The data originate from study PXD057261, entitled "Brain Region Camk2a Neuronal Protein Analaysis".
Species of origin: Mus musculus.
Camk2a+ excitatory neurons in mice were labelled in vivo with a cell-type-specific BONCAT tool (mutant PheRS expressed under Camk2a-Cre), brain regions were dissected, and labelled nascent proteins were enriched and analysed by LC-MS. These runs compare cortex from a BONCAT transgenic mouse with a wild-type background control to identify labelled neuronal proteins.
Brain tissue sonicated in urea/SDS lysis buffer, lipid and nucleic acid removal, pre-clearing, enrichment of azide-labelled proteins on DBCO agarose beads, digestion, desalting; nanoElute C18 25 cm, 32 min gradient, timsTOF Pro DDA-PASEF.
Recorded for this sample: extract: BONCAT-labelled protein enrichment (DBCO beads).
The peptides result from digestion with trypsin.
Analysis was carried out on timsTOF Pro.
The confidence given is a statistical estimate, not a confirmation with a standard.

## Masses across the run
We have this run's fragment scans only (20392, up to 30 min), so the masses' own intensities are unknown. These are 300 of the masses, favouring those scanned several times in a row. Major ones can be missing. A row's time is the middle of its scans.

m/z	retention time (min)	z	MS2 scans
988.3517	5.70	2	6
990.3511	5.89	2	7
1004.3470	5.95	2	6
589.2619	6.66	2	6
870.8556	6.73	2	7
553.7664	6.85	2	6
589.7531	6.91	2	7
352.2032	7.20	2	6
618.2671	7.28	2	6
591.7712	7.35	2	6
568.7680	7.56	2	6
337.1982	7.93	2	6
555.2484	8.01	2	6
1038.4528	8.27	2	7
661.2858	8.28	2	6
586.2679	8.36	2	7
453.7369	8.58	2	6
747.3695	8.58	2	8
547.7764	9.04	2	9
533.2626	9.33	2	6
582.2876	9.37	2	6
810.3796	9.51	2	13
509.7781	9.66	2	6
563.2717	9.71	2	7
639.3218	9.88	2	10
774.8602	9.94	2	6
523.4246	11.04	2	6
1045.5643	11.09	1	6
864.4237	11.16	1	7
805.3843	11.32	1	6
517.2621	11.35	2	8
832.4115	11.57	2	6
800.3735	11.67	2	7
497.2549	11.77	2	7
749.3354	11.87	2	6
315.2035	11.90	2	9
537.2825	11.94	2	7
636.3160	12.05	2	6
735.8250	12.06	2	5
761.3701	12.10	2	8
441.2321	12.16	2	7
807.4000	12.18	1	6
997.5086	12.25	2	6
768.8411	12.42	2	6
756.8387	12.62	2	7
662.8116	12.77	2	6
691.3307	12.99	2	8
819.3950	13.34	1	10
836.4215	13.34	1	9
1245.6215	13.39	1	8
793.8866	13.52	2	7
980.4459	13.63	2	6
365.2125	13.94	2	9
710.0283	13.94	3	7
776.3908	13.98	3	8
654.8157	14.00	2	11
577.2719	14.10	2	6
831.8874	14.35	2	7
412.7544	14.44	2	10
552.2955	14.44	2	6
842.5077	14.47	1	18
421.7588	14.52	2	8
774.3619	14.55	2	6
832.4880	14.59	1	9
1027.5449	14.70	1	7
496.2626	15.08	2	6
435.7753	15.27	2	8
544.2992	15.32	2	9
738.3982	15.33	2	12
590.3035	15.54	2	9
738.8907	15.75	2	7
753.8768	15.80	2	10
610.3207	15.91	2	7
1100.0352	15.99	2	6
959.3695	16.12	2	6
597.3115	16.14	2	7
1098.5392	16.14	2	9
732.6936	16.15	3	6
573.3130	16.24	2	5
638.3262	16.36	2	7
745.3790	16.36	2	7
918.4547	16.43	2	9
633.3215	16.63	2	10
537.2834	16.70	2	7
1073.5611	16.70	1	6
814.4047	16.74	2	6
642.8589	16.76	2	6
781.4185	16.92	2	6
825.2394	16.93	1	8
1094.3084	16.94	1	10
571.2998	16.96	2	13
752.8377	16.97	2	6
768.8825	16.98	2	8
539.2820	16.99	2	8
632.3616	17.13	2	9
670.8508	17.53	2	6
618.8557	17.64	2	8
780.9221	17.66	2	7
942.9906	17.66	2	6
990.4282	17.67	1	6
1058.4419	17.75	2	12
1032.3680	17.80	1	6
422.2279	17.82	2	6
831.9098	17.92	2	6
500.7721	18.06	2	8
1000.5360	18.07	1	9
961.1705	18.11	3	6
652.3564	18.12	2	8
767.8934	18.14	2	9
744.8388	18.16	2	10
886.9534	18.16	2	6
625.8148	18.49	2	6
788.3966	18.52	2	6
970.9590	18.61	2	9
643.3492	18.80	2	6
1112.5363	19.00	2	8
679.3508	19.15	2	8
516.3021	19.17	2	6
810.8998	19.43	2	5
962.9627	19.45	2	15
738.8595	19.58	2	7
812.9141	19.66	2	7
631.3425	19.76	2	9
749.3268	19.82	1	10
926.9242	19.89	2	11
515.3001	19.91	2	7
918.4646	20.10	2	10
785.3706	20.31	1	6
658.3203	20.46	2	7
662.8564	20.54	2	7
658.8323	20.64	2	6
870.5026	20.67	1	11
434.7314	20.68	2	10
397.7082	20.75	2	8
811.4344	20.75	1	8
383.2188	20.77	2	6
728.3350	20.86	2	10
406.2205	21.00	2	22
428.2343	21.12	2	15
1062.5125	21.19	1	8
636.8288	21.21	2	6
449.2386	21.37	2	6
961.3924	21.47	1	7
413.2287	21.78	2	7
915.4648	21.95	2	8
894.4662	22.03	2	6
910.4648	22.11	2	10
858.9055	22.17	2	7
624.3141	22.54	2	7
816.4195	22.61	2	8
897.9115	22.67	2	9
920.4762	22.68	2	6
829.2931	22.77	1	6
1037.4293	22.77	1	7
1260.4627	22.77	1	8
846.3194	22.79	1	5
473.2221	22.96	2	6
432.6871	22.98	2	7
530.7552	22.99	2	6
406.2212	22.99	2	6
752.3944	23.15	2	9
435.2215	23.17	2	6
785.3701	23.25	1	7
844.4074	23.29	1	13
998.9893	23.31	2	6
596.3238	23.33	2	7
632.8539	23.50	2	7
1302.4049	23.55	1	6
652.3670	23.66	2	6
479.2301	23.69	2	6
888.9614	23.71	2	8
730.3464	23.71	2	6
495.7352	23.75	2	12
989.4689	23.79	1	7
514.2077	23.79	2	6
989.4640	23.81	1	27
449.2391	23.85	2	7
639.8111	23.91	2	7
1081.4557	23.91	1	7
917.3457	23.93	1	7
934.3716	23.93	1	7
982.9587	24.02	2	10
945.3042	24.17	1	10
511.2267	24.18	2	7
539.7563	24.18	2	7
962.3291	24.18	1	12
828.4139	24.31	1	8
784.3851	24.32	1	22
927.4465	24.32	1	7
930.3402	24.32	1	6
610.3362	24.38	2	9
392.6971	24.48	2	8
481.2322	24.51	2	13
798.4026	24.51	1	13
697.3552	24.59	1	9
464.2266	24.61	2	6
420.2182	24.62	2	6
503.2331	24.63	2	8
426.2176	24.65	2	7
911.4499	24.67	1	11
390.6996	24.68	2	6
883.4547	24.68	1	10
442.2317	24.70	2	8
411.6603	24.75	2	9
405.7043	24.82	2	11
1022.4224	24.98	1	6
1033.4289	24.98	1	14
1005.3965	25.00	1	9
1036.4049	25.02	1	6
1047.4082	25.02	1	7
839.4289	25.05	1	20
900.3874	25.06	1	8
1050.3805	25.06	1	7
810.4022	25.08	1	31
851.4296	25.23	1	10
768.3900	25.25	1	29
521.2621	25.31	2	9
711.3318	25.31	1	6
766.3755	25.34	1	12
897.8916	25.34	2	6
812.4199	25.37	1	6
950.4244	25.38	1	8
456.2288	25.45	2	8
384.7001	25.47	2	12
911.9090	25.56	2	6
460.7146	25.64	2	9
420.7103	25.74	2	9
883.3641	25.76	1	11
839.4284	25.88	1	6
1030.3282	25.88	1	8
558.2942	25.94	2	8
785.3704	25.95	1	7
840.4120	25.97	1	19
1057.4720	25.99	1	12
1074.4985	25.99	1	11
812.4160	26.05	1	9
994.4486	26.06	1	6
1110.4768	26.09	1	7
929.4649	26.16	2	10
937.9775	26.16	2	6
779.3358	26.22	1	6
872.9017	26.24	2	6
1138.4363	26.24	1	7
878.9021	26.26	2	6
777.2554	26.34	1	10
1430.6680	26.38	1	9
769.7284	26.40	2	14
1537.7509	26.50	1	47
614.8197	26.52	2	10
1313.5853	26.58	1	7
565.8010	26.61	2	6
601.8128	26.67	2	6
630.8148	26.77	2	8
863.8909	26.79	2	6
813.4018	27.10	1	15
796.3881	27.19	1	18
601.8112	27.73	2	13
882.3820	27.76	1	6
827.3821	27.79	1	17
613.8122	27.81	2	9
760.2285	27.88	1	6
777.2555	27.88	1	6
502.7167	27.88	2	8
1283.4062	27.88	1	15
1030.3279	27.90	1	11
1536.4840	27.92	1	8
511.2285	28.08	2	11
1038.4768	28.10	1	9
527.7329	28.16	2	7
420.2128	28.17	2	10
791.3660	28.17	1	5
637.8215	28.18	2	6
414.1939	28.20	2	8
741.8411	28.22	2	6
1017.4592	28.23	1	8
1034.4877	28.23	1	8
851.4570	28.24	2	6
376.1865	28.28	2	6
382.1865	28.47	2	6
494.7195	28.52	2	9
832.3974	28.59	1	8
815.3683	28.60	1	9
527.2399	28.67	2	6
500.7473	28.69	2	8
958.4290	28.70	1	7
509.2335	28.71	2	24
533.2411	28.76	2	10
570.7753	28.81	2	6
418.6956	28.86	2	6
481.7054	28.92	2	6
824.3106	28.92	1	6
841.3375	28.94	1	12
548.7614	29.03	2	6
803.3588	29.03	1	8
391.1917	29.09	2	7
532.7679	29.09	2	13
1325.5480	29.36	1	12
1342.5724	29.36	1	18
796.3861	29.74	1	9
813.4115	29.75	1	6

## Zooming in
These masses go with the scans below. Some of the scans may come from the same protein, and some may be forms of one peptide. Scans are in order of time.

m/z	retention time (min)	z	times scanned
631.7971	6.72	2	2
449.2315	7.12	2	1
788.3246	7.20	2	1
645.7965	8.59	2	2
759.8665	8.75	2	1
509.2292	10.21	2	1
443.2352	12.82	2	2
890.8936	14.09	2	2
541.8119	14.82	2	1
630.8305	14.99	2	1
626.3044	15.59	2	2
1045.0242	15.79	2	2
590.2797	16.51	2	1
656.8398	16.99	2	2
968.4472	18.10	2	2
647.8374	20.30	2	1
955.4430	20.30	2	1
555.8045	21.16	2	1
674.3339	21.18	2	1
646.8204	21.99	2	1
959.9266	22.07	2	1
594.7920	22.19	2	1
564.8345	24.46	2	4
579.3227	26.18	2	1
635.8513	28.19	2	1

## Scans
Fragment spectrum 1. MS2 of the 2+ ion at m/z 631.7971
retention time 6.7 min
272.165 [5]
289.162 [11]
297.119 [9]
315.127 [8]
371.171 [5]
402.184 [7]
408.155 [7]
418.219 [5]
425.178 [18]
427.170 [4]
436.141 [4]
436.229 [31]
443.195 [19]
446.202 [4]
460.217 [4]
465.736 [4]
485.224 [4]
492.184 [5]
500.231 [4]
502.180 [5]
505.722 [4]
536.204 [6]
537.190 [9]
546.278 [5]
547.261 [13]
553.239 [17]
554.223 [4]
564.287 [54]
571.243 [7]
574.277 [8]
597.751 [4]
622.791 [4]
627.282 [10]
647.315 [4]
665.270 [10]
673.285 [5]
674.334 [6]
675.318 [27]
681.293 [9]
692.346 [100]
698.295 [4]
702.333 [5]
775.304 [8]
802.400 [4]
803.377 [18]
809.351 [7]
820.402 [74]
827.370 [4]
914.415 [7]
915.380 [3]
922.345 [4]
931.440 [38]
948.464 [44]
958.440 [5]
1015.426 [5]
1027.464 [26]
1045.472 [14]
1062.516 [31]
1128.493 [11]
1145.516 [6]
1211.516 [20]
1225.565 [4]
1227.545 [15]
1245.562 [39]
Putative IDs:
#1 EANQQQQFNR - high
Protein: Spectrin alpha chain, non-erythrocytic 1 (Sptan1, P16546)
Peaks accounted for:
y2: 289.162
y3: 436.229
y4: 564.287
y5: 692.346
y6: 820.402
y7: 948.464
y8: 1062.516
b3: 315.127
b4: 443.195
b5: 571.243
b7: 827.370
y3-H2O: 418.219
y4-H2O: 546.278
y4-NH3: 547.261
y5-NH3: 675.318
y6-NH3: 803.377
y7-NH3: 931.440
y8-NH3: 1045.472
b3-H2O: 297.119
b4-H2O: 425.178
b5-H2O: 553.239
b5-NH3: 554.223
b6-H2O: 681.293
b7-H2O: 809.351
prec-H2O++: 622.791

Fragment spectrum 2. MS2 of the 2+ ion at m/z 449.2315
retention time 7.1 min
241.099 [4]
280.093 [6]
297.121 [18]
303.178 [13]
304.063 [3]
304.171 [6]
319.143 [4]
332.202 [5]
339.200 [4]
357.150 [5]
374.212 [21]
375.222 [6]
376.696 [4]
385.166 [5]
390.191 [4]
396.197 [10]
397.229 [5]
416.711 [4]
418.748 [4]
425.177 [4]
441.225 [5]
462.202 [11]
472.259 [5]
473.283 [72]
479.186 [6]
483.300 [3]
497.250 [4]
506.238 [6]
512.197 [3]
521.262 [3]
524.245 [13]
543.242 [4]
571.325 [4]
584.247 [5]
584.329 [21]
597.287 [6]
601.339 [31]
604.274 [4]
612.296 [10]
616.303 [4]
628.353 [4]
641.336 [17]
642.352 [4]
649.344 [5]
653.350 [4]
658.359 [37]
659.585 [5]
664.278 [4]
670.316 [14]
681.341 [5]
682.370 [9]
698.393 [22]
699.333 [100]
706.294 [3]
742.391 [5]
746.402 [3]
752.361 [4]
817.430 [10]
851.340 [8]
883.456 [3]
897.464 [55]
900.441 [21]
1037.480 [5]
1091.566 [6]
Putative IDs:
#1 [-17.0265]-QQGQVAGAR - high
Protein: Protein bassoon (Bsn, O88737)
Peaks accounted for:
y3: 303.178
y4: 374.212
y5: 473.283
y6: 601.339
y7: 658.359
b3: 297.121
b4: 425.177
b5: 524.245
y7-NH3: 641.336
b3-NH3: 280.093
b5-H2O: 506.238

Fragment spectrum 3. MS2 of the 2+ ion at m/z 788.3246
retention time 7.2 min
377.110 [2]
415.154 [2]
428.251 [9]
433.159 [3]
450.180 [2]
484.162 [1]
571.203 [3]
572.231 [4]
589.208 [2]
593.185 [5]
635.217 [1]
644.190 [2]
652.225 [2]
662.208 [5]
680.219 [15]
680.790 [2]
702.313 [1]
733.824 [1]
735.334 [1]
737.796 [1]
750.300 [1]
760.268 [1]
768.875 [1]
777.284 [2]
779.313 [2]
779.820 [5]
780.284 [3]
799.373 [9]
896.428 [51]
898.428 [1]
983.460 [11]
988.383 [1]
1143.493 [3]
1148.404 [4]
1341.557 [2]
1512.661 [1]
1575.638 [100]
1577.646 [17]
Putative IDs:
#1 TDSEC[+57.0215]SPPGGC[+57.0215]PPSK - high
Protein: Chloride channel CLIC-like protein 1 (Clcc1, Q99LI2)
Peaks accounted for:
y4: 428.251
y7: 702.313
y8: 799.373
y9: 896.428
y10: 983.460
y11: 1143.493
y14++: 737.796
b4: 433.159
b5: 593.185
b6: 680.219
b7: 777.284
b10: 988.383
b11: 1148.404
y13-H2O: 1341.557
b4-H2O: 415.154
b6-H2O: 662.208
a6: 652.225
prec-H2O++: 779.313
prec-NH3++: 779.820
prec: 1575.638
internal SEC[+57.0215]: 377.110

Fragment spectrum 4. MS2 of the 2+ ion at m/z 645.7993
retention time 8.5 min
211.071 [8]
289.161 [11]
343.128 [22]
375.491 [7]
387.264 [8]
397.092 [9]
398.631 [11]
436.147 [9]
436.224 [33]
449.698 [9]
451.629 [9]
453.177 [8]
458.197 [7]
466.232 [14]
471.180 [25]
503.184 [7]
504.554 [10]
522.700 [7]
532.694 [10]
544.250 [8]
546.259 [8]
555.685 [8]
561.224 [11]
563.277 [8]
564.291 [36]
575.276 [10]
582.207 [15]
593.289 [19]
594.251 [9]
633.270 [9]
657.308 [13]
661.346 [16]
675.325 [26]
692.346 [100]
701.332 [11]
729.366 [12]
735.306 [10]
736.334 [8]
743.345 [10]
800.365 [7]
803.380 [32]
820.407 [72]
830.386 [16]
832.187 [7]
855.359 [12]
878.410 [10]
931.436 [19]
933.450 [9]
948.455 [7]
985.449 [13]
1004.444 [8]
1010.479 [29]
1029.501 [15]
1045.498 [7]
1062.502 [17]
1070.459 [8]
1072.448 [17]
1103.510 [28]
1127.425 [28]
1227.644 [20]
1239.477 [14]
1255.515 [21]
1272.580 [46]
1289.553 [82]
Compared with scan 1, this peptide measures about 28.00 Da heavier. The peaks in common include that scan's y2, y3, y4, y5, y6, y7 and y8. Shifted by that mass: scan 1's b3 to 343.128, b7 to 855.359.
Putative IDs:
#1 [+27.9949]-EANQQQQFNR - fairly high
Protein: Spectrin alpha chain, non-erythrocytic 1 (Sptan1, P16546)
Peaks accounted for:
y2: 289.161
y3: 436.224
y4: 564.291
y5: 692.346
y6: 820.407
y7: 948.455
y8: 1062.502
b3: 343.128
b4: 471.180
b7: 855.359
y5-NH3: 675.325
y6-NH3: 803.380
y7-NH3: 931.436
y8-NH3: 1045.498
b2-H2O: 211.071
b4-H2O: 453.177
b5-NH3: 582.207

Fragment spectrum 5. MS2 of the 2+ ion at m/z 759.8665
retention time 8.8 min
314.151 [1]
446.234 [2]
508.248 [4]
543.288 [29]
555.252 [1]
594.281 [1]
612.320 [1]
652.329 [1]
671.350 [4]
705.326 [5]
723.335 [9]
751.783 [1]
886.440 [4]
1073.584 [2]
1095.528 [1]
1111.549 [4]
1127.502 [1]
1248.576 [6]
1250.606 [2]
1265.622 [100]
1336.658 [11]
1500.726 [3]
Putative IDs:
#1 [-17.0265]-QAAPGPQQSQPPSSR - high
Protein: Protein bassoon (Bsn, O88737)
Peaks accounted for:
y4: 446.234
y5: 543.288
y6: 671.350
y8: 886.440
y10: 1111.549
y12: 1265.622
y13: 1336.658
internal PGPQQ: 508.248

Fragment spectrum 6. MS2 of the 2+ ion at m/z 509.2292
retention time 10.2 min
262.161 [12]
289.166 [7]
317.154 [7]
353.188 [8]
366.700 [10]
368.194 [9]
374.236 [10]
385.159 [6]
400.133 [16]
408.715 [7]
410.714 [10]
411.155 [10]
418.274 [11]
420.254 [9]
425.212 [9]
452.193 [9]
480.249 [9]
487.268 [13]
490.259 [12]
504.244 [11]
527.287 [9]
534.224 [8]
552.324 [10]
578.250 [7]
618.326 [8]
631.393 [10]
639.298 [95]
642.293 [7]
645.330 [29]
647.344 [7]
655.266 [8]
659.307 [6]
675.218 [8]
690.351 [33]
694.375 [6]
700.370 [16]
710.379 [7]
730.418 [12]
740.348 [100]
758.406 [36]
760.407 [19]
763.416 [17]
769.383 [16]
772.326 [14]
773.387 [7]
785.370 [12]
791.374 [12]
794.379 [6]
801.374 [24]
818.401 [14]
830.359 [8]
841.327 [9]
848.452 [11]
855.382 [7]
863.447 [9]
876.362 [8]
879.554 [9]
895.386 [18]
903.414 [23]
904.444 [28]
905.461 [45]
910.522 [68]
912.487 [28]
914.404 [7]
Putative IDs: unknown

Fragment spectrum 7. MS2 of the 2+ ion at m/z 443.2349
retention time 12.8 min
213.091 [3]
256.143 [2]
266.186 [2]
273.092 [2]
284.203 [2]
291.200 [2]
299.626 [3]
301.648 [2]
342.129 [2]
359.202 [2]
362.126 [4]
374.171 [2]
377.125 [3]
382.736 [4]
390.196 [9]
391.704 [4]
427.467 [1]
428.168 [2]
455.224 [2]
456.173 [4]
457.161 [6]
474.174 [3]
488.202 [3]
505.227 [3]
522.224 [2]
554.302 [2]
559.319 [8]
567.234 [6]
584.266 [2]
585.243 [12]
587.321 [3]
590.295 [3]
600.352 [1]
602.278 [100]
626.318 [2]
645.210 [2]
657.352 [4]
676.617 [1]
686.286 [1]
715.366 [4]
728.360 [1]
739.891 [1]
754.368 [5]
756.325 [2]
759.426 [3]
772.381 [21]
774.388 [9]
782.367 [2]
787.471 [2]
Putative IDs:
#1 LGLPDENK - high
Protein: Chloride channel CLIC-like protein 1 (Clcc1, Q99LI2)
Peaks accounted for:
y3: 390.196
y4: 505.227
y5: 602.278
y5++: 301.648
y6: 715.366
y7: 772.381
y4-NH3: 488.202
y5-H2O: 584.266
y5-NH3: 585.243
y7-H2O: 754.368
b3-H2O: 266.186
internal PDE: 342.129
internal PDEN: 456.173

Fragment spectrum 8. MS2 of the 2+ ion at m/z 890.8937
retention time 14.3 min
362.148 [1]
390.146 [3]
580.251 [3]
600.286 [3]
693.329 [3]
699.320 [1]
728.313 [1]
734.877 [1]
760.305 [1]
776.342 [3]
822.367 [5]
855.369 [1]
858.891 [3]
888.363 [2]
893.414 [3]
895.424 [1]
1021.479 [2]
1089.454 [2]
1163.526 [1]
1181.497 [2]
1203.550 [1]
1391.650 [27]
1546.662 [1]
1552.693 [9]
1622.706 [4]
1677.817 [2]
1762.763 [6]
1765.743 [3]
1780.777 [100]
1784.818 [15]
Putative IDs:
#1 ASAC[+57.0215]PLC[+57.0215]QAELNM[+15.9949]GSR - high
Protein: Protein bassoon (Bsn, O88737)
Peaks accounted for:
y5: 580.251
y6: 693.329
y7: 822.367
y8: 893.414
y9: 1021.479
y10: 1181.497
y12: 1391.650
y13++: 776.342
y14: 1622.706
y15++: 855.369
b4: 390.146
b6: 600.286
b7: 760.305
b8: 888.363
a4: 362.148
prec-CH4SO++: 858.891
prec: 1780.777

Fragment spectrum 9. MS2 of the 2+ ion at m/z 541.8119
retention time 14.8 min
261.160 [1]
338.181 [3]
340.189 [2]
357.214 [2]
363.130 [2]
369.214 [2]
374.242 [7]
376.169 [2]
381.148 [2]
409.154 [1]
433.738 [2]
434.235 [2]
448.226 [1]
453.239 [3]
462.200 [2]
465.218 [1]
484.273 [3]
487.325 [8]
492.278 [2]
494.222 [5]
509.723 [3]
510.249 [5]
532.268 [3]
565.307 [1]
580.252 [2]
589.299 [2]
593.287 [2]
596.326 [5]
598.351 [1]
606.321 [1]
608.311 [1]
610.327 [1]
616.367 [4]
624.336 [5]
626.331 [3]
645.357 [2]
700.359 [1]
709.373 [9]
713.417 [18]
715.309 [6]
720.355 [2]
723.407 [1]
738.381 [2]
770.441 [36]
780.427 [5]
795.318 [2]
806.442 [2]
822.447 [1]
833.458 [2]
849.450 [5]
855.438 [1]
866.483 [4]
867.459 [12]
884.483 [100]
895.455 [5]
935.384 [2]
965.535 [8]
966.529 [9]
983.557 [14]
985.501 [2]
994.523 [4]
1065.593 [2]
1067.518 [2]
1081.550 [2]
Putative IDs:
#1 VVNGPEILNK - high
Protein: Vesicle-fusing ATPase (Nsf, P46460)
Peaks accounted for:
y2: 261.160
y3: 374.242
y4: 487.325
y5: 616.367
y6: 713.417
y6++: 357.214
y7: 770.441
y8: 884.483
y9: 983.557
y9++: 492.278
y5-H2O: 598.351
y8-H2O: 866.483
y8-NH3: 867.459
y8-H2O++: 433.738
y8-NH3++: 434.235
y9-H2O: 965.535
y9-NH3: 966.529
internal PEI: 340.189

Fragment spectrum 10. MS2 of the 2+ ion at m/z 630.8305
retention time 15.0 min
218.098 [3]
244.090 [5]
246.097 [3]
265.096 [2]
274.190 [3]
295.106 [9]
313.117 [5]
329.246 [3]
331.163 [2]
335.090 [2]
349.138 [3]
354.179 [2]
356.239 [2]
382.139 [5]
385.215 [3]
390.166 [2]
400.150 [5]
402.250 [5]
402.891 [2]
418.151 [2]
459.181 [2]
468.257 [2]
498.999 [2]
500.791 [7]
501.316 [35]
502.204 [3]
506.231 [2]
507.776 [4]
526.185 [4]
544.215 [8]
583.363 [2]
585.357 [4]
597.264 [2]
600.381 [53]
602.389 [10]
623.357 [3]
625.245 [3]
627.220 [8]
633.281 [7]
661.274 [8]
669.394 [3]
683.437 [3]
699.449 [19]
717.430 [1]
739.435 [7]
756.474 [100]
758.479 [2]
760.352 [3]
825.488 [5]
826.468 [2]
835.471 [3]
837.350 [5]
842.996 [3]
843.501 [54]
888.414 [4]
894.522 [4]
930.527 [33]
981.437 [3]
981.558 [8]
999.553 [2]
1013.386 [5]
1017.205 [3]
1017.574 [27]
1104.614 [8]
Putative IDs:
#1 [+27.9949]-GASSSSGVVVQVR - fairly high
Protein: Protein stum homolog (Stum, Q0VBF8)
Peaks accounted for:
y2: 274.190
y3: 402.250
y4: 501.316
y5: 600.381
y6: 699.449
y7: 756.474
y8: 843.501
y9: 930.527
y10: 1017.574
y11: 1104.614
b3: 244.090
b5: 418.151
b8: 661.274
b9: 760.352
y3-NH3: 385.215
y5-NH3: 583.363
y7-NH3: 739.435
y8-H2O: 825.488
y8-NH3: 826.468
y10-H2O: 999.553
b4-H2O: 313.117
b5-H2O: 400.150
a8: 633.281
internal SSGV: 331.163
internal SSSS: 349.138

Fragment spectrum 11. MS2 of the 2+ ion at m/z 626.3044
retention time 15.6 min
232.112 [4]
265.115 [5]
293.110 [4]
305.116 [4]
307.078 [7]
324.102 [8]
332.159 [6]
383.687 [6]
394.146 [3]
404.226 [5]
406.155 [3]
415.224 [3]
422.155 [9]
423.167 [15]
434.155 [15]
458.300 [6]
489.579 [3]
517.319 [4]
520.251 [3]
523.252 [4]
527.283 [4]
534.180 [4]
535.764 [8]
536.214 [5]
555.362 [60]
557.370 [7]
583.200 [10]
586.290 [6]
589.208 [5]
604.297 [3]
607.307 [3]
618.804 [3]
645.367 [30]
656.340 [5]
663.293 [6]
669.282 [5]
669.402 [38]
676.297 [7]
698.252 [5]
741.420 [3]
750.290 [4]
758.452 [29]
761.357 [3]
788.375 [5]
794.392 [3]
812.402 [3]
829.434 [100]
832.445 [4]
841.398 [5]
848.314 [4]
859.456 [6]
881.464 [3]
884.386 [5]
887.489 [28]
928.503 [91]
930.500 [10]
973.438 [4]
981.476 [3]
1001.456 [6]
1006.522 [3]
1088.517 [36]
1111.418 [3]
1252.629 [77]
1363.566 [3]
Putative IDs:
#1 YC[+57.0215]VC[+57.0215]NPALVR - high
Protein: IQ motif and SEC7 domain-containing protein 2 (Iqsec2, Q5DU25)
Peaks accounted for:
y4: 458.300
y5: 555.362
y6: 669.402
y7: 829.434
y7++: 415.224
y8: 928.503
y9: 1088.517
b2: 324.102
b3: 423.167
b4: 583.200
y7-NH3: 812.402
b7-NH3: 848.314
internal C[+57.0215]VC[+57.0215]N: 534.180

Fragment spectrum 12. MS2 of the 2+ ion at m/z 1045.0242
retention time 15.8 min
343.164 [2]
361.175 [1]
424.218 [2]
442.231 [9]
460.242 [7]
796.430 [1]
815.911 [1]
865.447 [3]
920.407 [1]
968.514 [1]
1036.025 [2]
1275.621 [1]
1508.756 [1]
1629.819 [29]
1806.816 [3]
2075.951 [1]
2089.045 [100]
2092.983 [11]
Putative IDs:
#1 SATTVPSGLGAGEQTQEGLTGK - low
Protein: Protein bassoon (Bsn, O88737), if the peptide is right
Peaks accounted for:
y13: 1275.621
y17: 1629.819
b4: 361.175
b5: 460.242
b4-H2O: 343.164
b5-H2O: 442.231
b9-H2O: 796.430
prec-H2O++: 1036.025
prec: 2089.045

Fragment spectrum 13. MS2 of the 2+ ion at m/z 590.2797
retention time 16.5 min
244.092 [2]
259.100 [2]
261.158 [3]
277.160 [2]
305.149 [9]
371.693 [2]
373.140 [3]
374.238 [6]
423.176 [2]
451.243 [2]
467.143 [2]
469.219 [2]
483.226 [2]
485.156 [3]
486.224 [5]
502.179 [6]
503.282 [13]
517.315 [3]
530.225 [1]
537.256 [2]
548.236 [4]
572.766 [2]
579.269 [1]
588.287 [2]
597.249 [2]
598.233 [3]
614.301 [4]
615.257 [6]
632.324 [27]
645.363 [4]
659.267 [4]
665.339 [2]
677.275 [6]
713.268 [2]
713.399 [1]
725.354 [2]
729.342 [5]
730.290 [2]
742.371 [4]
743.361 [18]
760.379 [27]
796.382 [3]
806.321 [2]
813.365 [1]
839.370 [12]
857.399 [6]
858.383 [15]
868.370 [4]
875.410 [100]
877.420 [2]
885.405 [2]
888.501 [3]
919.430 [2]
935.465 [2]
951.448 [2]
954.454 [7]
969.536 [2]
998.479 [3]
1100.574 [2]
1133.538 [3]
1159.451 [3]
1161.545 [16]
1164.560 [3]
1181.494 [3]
Putative IDs:
#1 [+27.9949]-YIDQEELNK - low
Protein: Heat shock protein HSP 90-beta (Hsp90ab1, P11499) (or a close relative), if the peptide is right
Peaks accounted for:
y2: 261.158
y3: 374.238
y4: 503.282
y5: 632.324
y6: 760.379
y7: 875.410
b2: 305.149
b4: 548.236
b5: 677.275
b6: 806.321
y6-H2O: 742.371
y6-NH3: 743.361
y6-H2O++: 371.693
y7-H2O: 857.399
y7-NH3: 858.383
b4-H2O: 530.225
b5-H2O: 659.267
internal DQ: 244.092
internal DQEE: 502.179

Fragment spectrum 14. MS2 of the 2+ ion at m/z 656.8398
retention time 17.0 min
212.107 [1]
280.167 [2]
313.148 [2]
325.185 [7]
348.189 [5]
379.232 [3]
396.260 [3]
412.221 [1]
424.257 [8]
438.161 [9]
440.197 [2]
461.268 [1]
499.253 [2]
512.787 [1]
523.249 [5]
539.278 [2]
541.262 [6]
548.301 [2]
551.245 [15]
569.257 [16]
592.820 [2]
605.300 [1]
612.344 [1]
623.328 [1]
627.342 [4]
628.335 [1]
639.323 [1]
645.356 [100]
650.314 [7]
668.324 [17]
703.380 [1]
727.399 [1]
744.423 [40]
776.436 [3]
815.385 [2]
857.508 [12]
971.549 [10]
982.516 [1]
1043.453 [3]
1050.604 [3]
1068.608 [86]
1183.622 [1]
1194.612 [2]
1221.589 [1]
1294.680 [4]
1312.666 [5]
Putative IDs:
#1 EDPNLVPSISNK - high
Protein: Cytochrome c oxidase subunit 5B, mitochondrial (Cox5b, P19536)
Peaks accounted for:
y3: 348.189
y4: 461.268
y5: 548.301
y6: 645.356
y7: 744.423
y8: 857.508
y9: 971.549
y10: 1068.608
y11: 1183.622
b5: 569.257
b6: 668.324
y6-H2O: 627.342
y6-NH3: 628.335
y7-NH3: 727.399
y10-H2O: 1050.604
b4-H2O: 438.161
b5-H2O: 551.245
b6-H2O: 650.314
a5: 541.262
prec: 1312.666
internal PNL: 325.185
internal PNLV: 424.257
internal PSISN: 499.253

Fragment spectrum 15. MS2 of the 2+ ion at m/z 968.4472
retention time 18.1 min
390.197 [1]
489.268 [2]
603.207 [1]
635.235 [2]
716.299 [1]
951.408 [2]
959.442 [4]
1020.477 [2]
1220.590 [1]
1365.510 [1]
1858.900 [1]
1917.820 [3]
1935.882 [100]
Putative IDs:
#1 C[+57.0215]PTDELSLSNC[+57.0215]AVVNEK - fairly high
Protein: Vesicle-fusing ATPase (Nsf, P46460)
Peaks accounted for:
y3: 390.197
y4: 489.268
y9: 1020.477
y11: 1220.590
b5: 603.207
b6: 716.299
prec-H2O++: 959.442
prec: 1935.882

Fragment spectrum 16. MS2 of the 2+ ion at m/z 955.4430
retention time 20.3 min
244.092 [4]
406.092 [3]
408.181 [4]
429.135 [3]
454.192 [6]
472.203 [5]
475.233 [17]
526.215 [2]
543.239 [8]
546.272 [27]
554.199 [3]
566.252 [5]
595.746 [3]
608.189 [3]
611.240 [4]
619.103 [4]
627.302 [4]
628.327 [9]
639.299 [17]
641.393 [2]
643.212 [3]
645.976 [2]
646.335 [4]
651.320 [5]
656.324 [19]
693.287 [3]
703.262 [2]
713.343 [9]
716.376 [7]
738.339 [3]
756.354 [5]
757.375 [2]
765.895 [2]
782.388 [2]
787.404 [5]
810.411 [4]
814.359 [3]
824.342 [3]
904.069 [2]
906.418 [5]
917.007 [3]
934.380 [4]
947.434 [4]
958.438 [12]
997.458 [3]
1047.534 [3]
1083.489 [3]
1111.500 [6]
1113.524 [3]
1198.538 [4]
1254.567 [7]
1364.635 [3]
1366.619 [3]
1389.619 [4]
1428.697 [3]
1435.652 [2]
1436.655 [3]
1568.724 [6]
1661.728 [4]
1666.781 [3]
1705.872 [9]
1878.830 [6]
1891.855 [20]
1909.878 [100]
Putative IDs:
#1 ENLDALGSC[+57.0215]YAAVAPC[+57.0215]AK - high
Protein: Isoform 12 of Potassium voltage-gated channel subfamily KQT member 2 (Kcnq2, Q9Z351-12) (or a close relative)
Peaks accounted for:
y4: 475.233
y5: 546.272
y7: 716.376
y8: 787.404
y12: 1254.567
y16: 1666.781
b2: 244.092
b4: 472.203
b5: 543.239
b6: 656.324
b7: 713.343
b14: 1435.652
b4-H2O: 454.192
b5-NH3: 526.215
b6-NH3: 639.299
a6: 628.327
prec: 1909.878
b14 isotope: 1436.655

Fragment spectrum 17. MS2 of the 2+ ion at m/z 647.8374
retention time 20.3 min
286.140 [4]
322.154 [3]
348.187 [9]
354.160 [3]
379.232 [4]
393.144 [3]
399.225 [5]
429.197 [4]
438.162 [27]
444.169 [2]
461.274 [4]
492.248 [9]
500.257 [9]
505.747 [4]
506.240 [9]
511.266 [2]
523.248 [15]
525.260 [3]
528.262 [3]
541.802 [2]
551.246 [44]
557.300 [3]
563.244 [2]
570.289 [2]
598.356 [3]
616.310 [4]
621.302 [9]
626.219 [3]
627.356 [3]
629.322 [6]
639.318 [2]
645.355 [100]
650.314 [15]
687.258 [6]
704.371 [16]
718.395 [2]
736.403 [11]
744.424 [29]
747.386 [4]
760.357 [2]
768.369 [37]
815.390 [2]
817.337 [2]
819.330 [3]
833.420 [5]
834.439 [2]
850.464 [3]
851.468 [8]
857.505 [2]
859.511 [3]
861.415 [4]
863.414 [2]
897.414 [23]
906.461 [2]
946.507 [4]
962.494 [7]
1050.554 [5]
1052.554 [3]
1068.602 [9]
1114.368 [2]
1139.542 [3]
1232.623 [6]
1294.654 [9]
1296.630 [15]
Against scan 14, this peptide measures about 18.00 Da lighter. The peaks in common include scan 14's y3, y4, y6, y7, y8 and y10. Shifted by that mass: that scan's b5 to 551.246, b6 to 650.314.
Putative IDs:
#1 [-18.0106]-EDPNLVPSISNK - medium
Protein: Cytochrome c oxidase subunit 5B, mitochondrial (Cox5b, P19536), if the peptide is right
Peaks accounted for:
y3: 348.187
y4: 461.274
y6: 645.355
y7: 744.424
y8: 857.505
y10: 1068.602
b4: 438.162
b5: 551.246
b6: 650.314
a5: 523.248
prec-NH3++: 639.318
prec: 1294.654

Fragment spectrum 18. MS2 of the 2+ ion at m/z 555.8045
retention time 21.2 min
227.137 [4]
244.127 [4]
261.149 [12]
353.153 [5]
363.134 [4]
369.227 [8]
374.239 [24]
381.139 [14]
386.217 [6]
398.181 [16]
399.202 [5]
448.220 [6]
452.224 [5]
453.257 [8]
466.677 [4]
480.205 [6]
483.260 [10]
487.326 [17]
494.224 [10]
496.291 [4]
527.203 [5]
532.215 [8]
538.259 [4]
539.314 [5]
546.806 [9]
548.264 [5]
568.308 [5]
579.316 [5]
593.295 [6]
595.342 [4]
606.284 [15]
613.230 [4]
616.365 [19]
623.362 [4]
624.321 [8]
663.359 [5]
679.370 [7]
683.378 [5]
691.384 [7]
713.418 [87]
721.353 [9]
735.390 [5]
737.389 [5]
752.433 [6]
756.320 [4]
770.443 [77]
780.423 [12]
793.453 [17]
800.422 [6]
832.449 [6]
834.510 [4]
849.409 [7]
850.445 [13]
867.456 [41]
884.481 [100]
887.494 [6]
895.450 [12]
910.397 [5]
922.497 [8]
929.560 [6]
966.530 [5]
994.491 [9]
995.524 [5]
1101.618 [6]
Compared with scan 9, this peptide measures about 27.99 Da heavier. Shared peaks include that scan's y3, y4, y5, y6, y7 and y8.
Putative IDs:
#1 [+27.9949]-VVNGPEILNK - fairly high
Protein: Vesicle-fusing ATPase (Nsf, P46460)
Peaks accounted for:
y3: 374.239
y4: 487.326
y5: 616.365
y6: 713.418
y7: 770.443
y8: 884.481
b2: 227.137
b7: 737.389
y2-NH3: 244.127
y7-H2O: 752.433
y8-NH3: 867.456
y9-NH3: 966.530
b6-H2O: 606.284
b8-H2O: 832.449
prec-H2O++: 546.806

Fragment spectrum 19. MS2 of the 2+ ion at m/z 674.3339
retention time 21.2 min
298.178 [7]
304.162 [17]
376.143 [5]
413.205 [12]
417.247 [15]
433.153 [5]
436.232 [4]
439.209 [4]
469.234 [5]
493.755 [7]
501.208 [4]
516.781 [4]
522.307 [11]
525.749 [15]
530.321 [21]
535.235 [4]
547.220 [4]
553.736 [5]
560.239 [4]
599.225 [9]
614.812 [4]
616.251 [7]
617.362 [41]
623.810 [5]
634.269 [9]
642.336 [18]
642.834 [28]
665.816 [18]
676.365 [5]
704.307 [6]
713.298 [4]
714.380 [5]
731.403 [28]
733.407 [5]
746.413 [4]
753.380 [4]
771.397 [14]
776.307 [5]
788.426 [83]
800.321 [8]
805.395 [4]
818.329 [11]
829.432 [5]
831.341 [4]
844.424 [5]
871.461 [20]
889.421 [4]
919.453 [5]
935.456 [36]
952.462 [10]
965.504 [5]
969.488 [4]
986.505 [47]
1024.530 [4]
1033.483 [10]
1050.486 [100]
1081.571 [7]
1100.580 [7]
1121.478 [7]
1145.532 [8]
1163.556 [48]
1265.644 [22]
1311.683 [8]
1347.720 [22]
Putative IDs:
#1 [+27.9949]-GVIDM[+15.9949]GNSLIER - fairly high
Protein: Spectrin alpha chain, non-erythrocytic 1 (Sptan1, P16546)
Peaks accounted for:
y2: 304.162
y3: 417.247
y4: 530.321
y5: 617.362
y6: 731.403
y7: 788.426
y8: 935.456
y9: 1050.486
y9++: 525.749
y10: 1163.556
b3: 298.178
b4: 413.205
b5: 560.239
b8: 818.329
y6-NH3: 714.380
y7-NH3: 771.397
y8-CH4SO: 871.461
b7-H2O: 713.298
b8-H2O: 800.321
prec-CH4SO++: 642.336
prec-NH3++: 665.816
prec-CH4SO++ isotope: 642.834

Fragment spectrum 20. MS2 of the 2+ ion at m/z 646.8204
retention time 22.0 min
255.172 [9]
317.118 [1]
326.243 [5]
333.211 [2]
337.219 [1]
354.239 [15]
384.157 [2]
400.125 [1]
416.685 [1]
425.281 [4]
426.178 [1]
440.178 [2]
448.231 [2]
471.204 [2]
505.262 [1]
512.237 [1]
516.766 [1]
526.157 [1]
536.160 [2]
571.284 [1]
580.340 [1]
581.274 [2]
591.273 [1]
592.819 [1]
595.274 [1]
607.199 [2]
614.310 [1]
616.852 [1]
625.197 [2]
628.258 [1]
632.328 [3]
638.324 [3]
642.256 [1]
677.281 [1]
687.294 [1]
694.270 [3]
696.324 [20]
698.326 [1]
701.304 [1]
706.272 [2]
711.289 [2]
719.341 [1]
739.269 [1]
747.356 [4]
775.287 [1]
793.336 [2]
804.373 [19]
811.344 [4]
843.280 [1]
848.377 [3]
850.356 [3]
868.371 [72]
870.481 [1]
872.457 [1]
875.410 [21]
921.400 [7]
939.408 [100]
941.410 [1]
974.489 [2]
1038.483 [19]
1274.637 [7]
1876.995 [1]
Putative IDs:
#1 [+27.9949]-ILVAGDTM[+15.9949]DSVK - fairly high
Protein: AP-2 complex subunit alpha-2 (Ap2a2, P17427)
Peaks accounted for:
y3: 333.211
y5: 595.274
y6: 696.324
y7: 811.344
y8: 868.371
y9: 939.408
y10: 1038.483
b2: 255.172
b3: 354.239
b4: 425.281
y6-CH4SO: 632.328
y7-CH4SO: 747.356
y7-H2O: 793.336
y8-CH4SO: 804.373
y8-H2O: 850.356
y8-NH3++: 426.178
y9-CH4SO: 875.410
y9-H2O: 921.400
a3: 326.243

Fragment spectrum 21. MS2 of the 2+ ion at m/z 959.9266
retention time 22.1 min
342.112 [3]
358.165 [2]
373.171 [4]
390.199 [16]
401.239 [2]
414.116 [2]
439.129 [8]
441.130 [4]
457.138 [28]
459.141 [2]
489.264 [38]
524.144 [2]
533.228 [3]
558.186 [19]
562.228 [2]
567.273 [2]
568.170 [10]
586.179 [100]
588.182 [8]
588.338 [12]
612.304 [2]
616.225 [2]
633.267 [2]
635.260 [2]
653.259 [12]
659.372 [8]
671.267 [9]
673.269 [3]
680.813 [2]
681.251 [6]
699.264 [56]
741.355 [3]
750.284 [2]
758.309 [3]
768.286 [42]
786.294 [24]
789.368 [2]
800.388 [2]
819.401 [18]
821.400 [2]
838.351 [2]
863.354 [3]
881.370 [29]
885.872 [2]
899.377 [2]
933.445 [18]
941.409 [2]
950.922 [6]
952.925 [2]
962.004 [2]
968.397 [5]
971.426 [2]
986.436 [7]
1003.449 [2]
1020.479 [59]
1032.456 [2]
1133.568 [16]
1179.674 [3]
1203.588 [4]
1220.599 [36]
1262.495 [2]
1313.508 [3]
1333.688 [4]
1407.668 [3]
Relative to scan 15, the neutral mass is about 17.04 Da lighter. Recurring here: scan 15's y3, y4, y9 and y11. Moved by the same mass: that scan's b5 to 586.179, b6 to 699.264.
Putative IDs:
#1 C[+39.9949]PTDELSLSNC[+57.0215]AVVNEK - medium
Protein: Vesicle-fusing ATPase (Nsf, P46460), if the peptide is right
Peaks accounted for:
y3: 390.199
y4: 489.264
y5: 588.338
y6: 659.372
y7: 819.401
y8: 933.445
y9: 1020.479
y10: 1133.568
y11: 1220.599
y12: 1333.688
y14++: 789.368
b3: 342.112
b4: 457.138
b5: 586.179
b6: 699.264
b7: 786.294
b8: 899.377
y3-NH3: 373.171
y9-NH3: 1003.449
y11-NH3: 1203.588
b4-H2O: 439.129
b5-H2O: 568.170
b6-H2O: 681.251
b7-H2O: 768.286
b8-H2O: 881.370
b9-H2O: 968.397
b12-H2O: 1313.508
a5: 558.186
a6: 671.267
prec-H2O++: 950.922
internal LSLS: 401.239

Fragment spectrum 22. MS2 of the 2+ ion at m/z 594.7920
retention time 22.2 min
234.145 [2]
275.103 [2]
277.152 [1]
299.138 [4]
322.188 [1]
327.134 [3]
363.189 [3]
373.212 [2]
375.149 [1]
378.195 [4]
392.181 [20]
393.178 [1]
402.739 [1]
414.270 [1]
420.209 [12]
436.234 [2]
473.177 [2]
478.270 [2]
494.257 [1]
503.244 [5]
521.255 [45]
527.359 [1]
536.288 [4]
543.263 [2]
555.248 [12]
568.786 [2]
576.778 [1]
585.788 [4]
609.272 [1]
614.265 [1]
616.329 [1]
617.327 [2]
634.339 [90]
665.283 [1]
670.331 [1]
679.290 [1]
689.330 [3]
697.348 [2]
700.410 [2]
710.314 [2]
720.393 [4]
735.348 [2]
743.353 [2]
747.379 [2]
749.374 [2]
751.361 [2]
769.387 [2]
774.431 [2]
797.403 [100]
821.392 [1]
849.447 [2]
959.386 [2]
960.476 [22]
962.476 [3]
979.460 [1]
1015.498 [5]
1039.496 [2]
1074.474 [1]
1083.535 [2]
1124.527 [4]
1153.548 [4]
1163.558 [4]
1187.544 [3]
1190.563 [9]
Putative IDs:
#1 [+27.9949]-SIYYITGESK - fairly high
Protein: Heat shock protein HSP 90-beta (Hsp90ab1, P11499)
Peaks accounted for:
y2: 234.145
y3: 363.189
y4: 420.209
y5: 521.255
y6: 634.339
y7: 797.403
y8: 960.476
b3: 392.181
b4: 555.248
b6: 769.387
y5-H2O: 503.244
y6-H2O: 616.329
b6-H2O: 751.361
prec-H2O++: 585.788
internal YY-CO: 299.138
internal YY: 327.134
internal TGES: 375.149

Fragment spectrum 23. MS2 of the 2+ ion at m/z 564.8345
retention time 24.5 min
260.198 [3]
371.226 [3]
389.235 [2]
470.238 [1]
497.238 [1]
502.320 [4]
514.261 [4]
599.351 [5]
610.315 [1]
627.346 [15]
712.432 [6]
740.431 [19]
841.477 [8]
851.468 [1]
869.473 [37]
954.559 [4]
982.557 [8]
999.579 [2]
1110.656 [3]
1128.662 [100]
Putative IDs:
#1 [+27.9949]-SRLELLELK - medium
#2 GEAQKLLELK - very low
#3 S[+27.9949]RLELLELK - very low
Protein: SH3 domain-containing protein 21 (Sh3d21, Q7TSG5), if the peptide is right
Fragments explained for the leading candidate:
y2: 260.198
y3: 389.235
y4: 502.320
b4: 514.261
b5: 627.346
b6: 740.431
b7: 869.473
b8: 982.557
y3-H2O: 371.226
b4-NH3: 497.238
b5-NH3: 610.315
b7-H2O: 851.468
a5: 599.351
a6: 712.432
a7: 841.477
a8: 954.559
prec: 1128.662

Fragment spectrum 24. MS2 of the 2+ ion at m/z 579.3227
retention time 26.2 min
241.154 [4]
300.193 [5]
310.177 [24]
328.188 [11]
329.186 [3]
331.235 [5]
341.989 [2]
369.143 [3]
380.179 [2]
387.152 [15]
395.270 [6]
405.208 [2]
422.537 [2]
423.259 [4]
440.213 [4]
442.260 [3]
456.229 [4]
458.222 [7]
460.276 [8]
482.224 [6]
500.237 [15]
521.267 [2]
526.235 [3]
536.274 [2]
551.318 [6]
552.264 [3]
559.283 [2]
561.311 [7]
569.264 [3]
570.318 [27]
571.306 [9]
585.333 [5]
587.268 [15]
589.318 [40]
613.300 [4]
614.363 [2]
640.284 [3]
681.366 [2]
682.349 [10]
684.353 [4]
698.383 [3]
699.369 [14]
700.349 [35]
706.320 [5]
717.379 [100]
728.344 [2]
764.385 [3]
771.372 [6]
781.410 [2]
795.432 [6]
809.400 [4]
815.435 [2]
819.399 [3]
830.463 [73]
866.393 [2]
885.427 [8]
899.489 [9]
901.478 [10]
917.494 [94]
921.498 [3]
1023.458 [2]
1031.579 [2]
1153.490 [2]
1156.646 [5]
Putative IDs: no peptide assigned

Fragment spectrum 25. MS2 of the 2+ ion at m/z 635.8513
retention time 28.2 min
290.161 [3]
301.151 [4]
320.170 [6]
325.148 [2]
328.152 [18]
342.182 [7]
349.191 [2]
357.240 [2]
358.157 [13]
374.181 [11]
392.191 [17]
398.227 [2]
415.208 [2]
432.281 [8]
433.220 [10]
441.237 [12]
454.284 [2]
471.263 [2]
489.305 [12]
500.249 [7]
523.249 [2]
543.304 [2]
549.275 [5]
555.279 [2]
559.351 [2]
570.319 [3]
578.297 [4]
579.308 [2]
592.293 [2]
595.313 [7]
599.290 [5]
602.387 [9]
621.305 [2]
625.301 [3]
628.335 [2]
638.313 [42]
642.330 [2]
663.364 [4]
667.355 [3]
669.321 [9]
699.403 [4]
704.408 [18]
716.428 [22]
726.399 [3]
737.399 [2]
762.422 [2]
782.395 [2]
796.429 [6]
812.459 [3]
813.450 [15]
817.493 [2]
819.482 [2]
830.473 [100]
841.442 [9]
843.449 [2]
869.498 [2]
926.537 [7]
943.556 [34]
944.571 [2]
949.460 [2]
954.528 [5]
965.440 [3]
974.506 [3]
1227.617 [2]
Putative IDs:
#1 [+27.9949]-ADLINNLGTIAK - fairly high
Protein: Heat shock protein HSP 90-beta (Hsp90ab1, P11499) (or a close relative)
Peaks accounted for:
y4: 432.281
y5: 489.305
y6: 602.387
y7: 716.428
y8: 830.473
y9: 943.556
b3: 328.152
b4: 441.237
b5: 555.279
b6: 669.321
b7: 782.395
y7-NH3: 699.403
y8-H2O: 812.459
y8-NH3: 813.450
y9-NH3: 926.537

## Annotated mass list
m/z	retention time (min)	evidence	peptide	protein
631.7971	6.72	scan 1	EANQQQQFNR	Sptan1
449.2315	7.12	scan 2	[-17.0265]-QQGQVAGAR	Bsn
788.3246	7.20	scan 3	TDSEC[+57.0215]SPPGGC[+57.0215]PPSK	Clcc1
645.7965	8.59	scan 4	[+27.9949]-EANQQQQFNR	Sptan1
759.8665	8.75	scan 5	[-17.0265]-QAAPGPQQSQPPSSR	Bsn
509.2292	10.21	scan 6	no label	-
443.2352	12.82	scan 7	LGLPDENK	Clcc1
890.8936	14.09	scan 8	ASAC[+57.0215]PLC[+57.0215]QAELNM[+15.9949]GSR	Bsn
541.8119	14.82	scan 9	VVNGPEILNK	Nsf
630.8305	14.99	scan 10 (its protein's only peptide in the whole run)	[+27.9949]-GASSSSGVVVQVR	Stum (rests on one peptide)
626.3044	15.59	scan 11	YC[+57.0215]VC[+57.0215]NPALVR	Iqsec2
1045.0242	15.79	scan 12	SATTVPSGLGAGEQTQEGLTGK (uncertain)	Bsn, if the peptide is right
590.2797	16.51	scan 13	[+27.9949]-YIDQEELNK (uncertain)	Hsp90ab1 (or a close relative), if the peptide is right
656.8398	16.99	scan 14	EDPNLVPSISNK	Cox5b
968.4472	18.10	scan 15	C[+57.0215]PTDELSLSNC[+57.0215]AVVNEK	Nsf
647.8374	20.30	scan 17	[-18.0106]-EDPNLVPSISNK (uncertain)	Cox5b, if the peptide is right
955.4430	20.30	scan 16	ENLDALGSC[+57.0215]YAAVAPC[+57.0215]AK	Kcnq2 (or a close relative)
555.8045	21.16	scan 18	[+27.9949]-VVNGPEILNK	Nsf
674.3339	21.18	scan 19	[+27.9949]-GVIDM[+15.9949]GNSLIER	Sptan1
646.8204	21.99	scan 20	[+27.9949]-ILVAGDTM[+15.9949]DSVK	Ap2a2
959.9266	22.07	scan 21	C[+39.9949]PTDELSLSNC[+57.0215]AVVNEK (uncertain)	Nsf, if the peptide is right
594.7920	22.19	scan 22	[+27.9949]-SIYYITGESK	Hsp90ab1
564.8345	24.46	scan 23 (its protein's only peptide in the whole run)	[+27.9949]-SRLELLELK (uncertain)	Sh3d21, if the peptide is right (rests on one peptide)
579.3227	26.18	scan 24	no label	-
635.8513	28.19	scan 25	[+27.9949]-ADLINNLGTIAK	Hsp90ab1 (or a close relative)

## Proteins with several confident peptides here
- Scans 1, 4 and 19: 2 peptides of Spectrin alpha chain, non-erythrocytic 1 (Sptan1, P16546). These scans cover residues 676-685 and 1608-1619 of its 2472 residues.
- Scans 2, 5 and 8: 3 peptides of Protein bassoon (Bsn, O88737). These scans cover residues 461-476, 1211-1219 and 3760-3774 of its 3942 residues. Scan 12 may belong here too.
- Scans 3 and 7: 2 peptides of Chloride channel CLIC-like protein 1 (Clcc1, Q99LI2). These scans cover residues 111-118 and 508-522 of its 539 residues.
- Scans 9, 15 and 18: 2 peptides of Vesicle-fusing ATPase (Nsf, P46460). These scans cover residues 11-27 and 284-293 of its 744 residues. Scan 21 may belong here too.
- Scans 22 and 25: 2 peptides of Heat shock protein HSP 90-beta (Hsp90ab1, P11499). These scans cover residues 96-107 and 482-491 of its 724 residues. 1 of the peptides could also come from a close relative. Scan 13 may belong here too.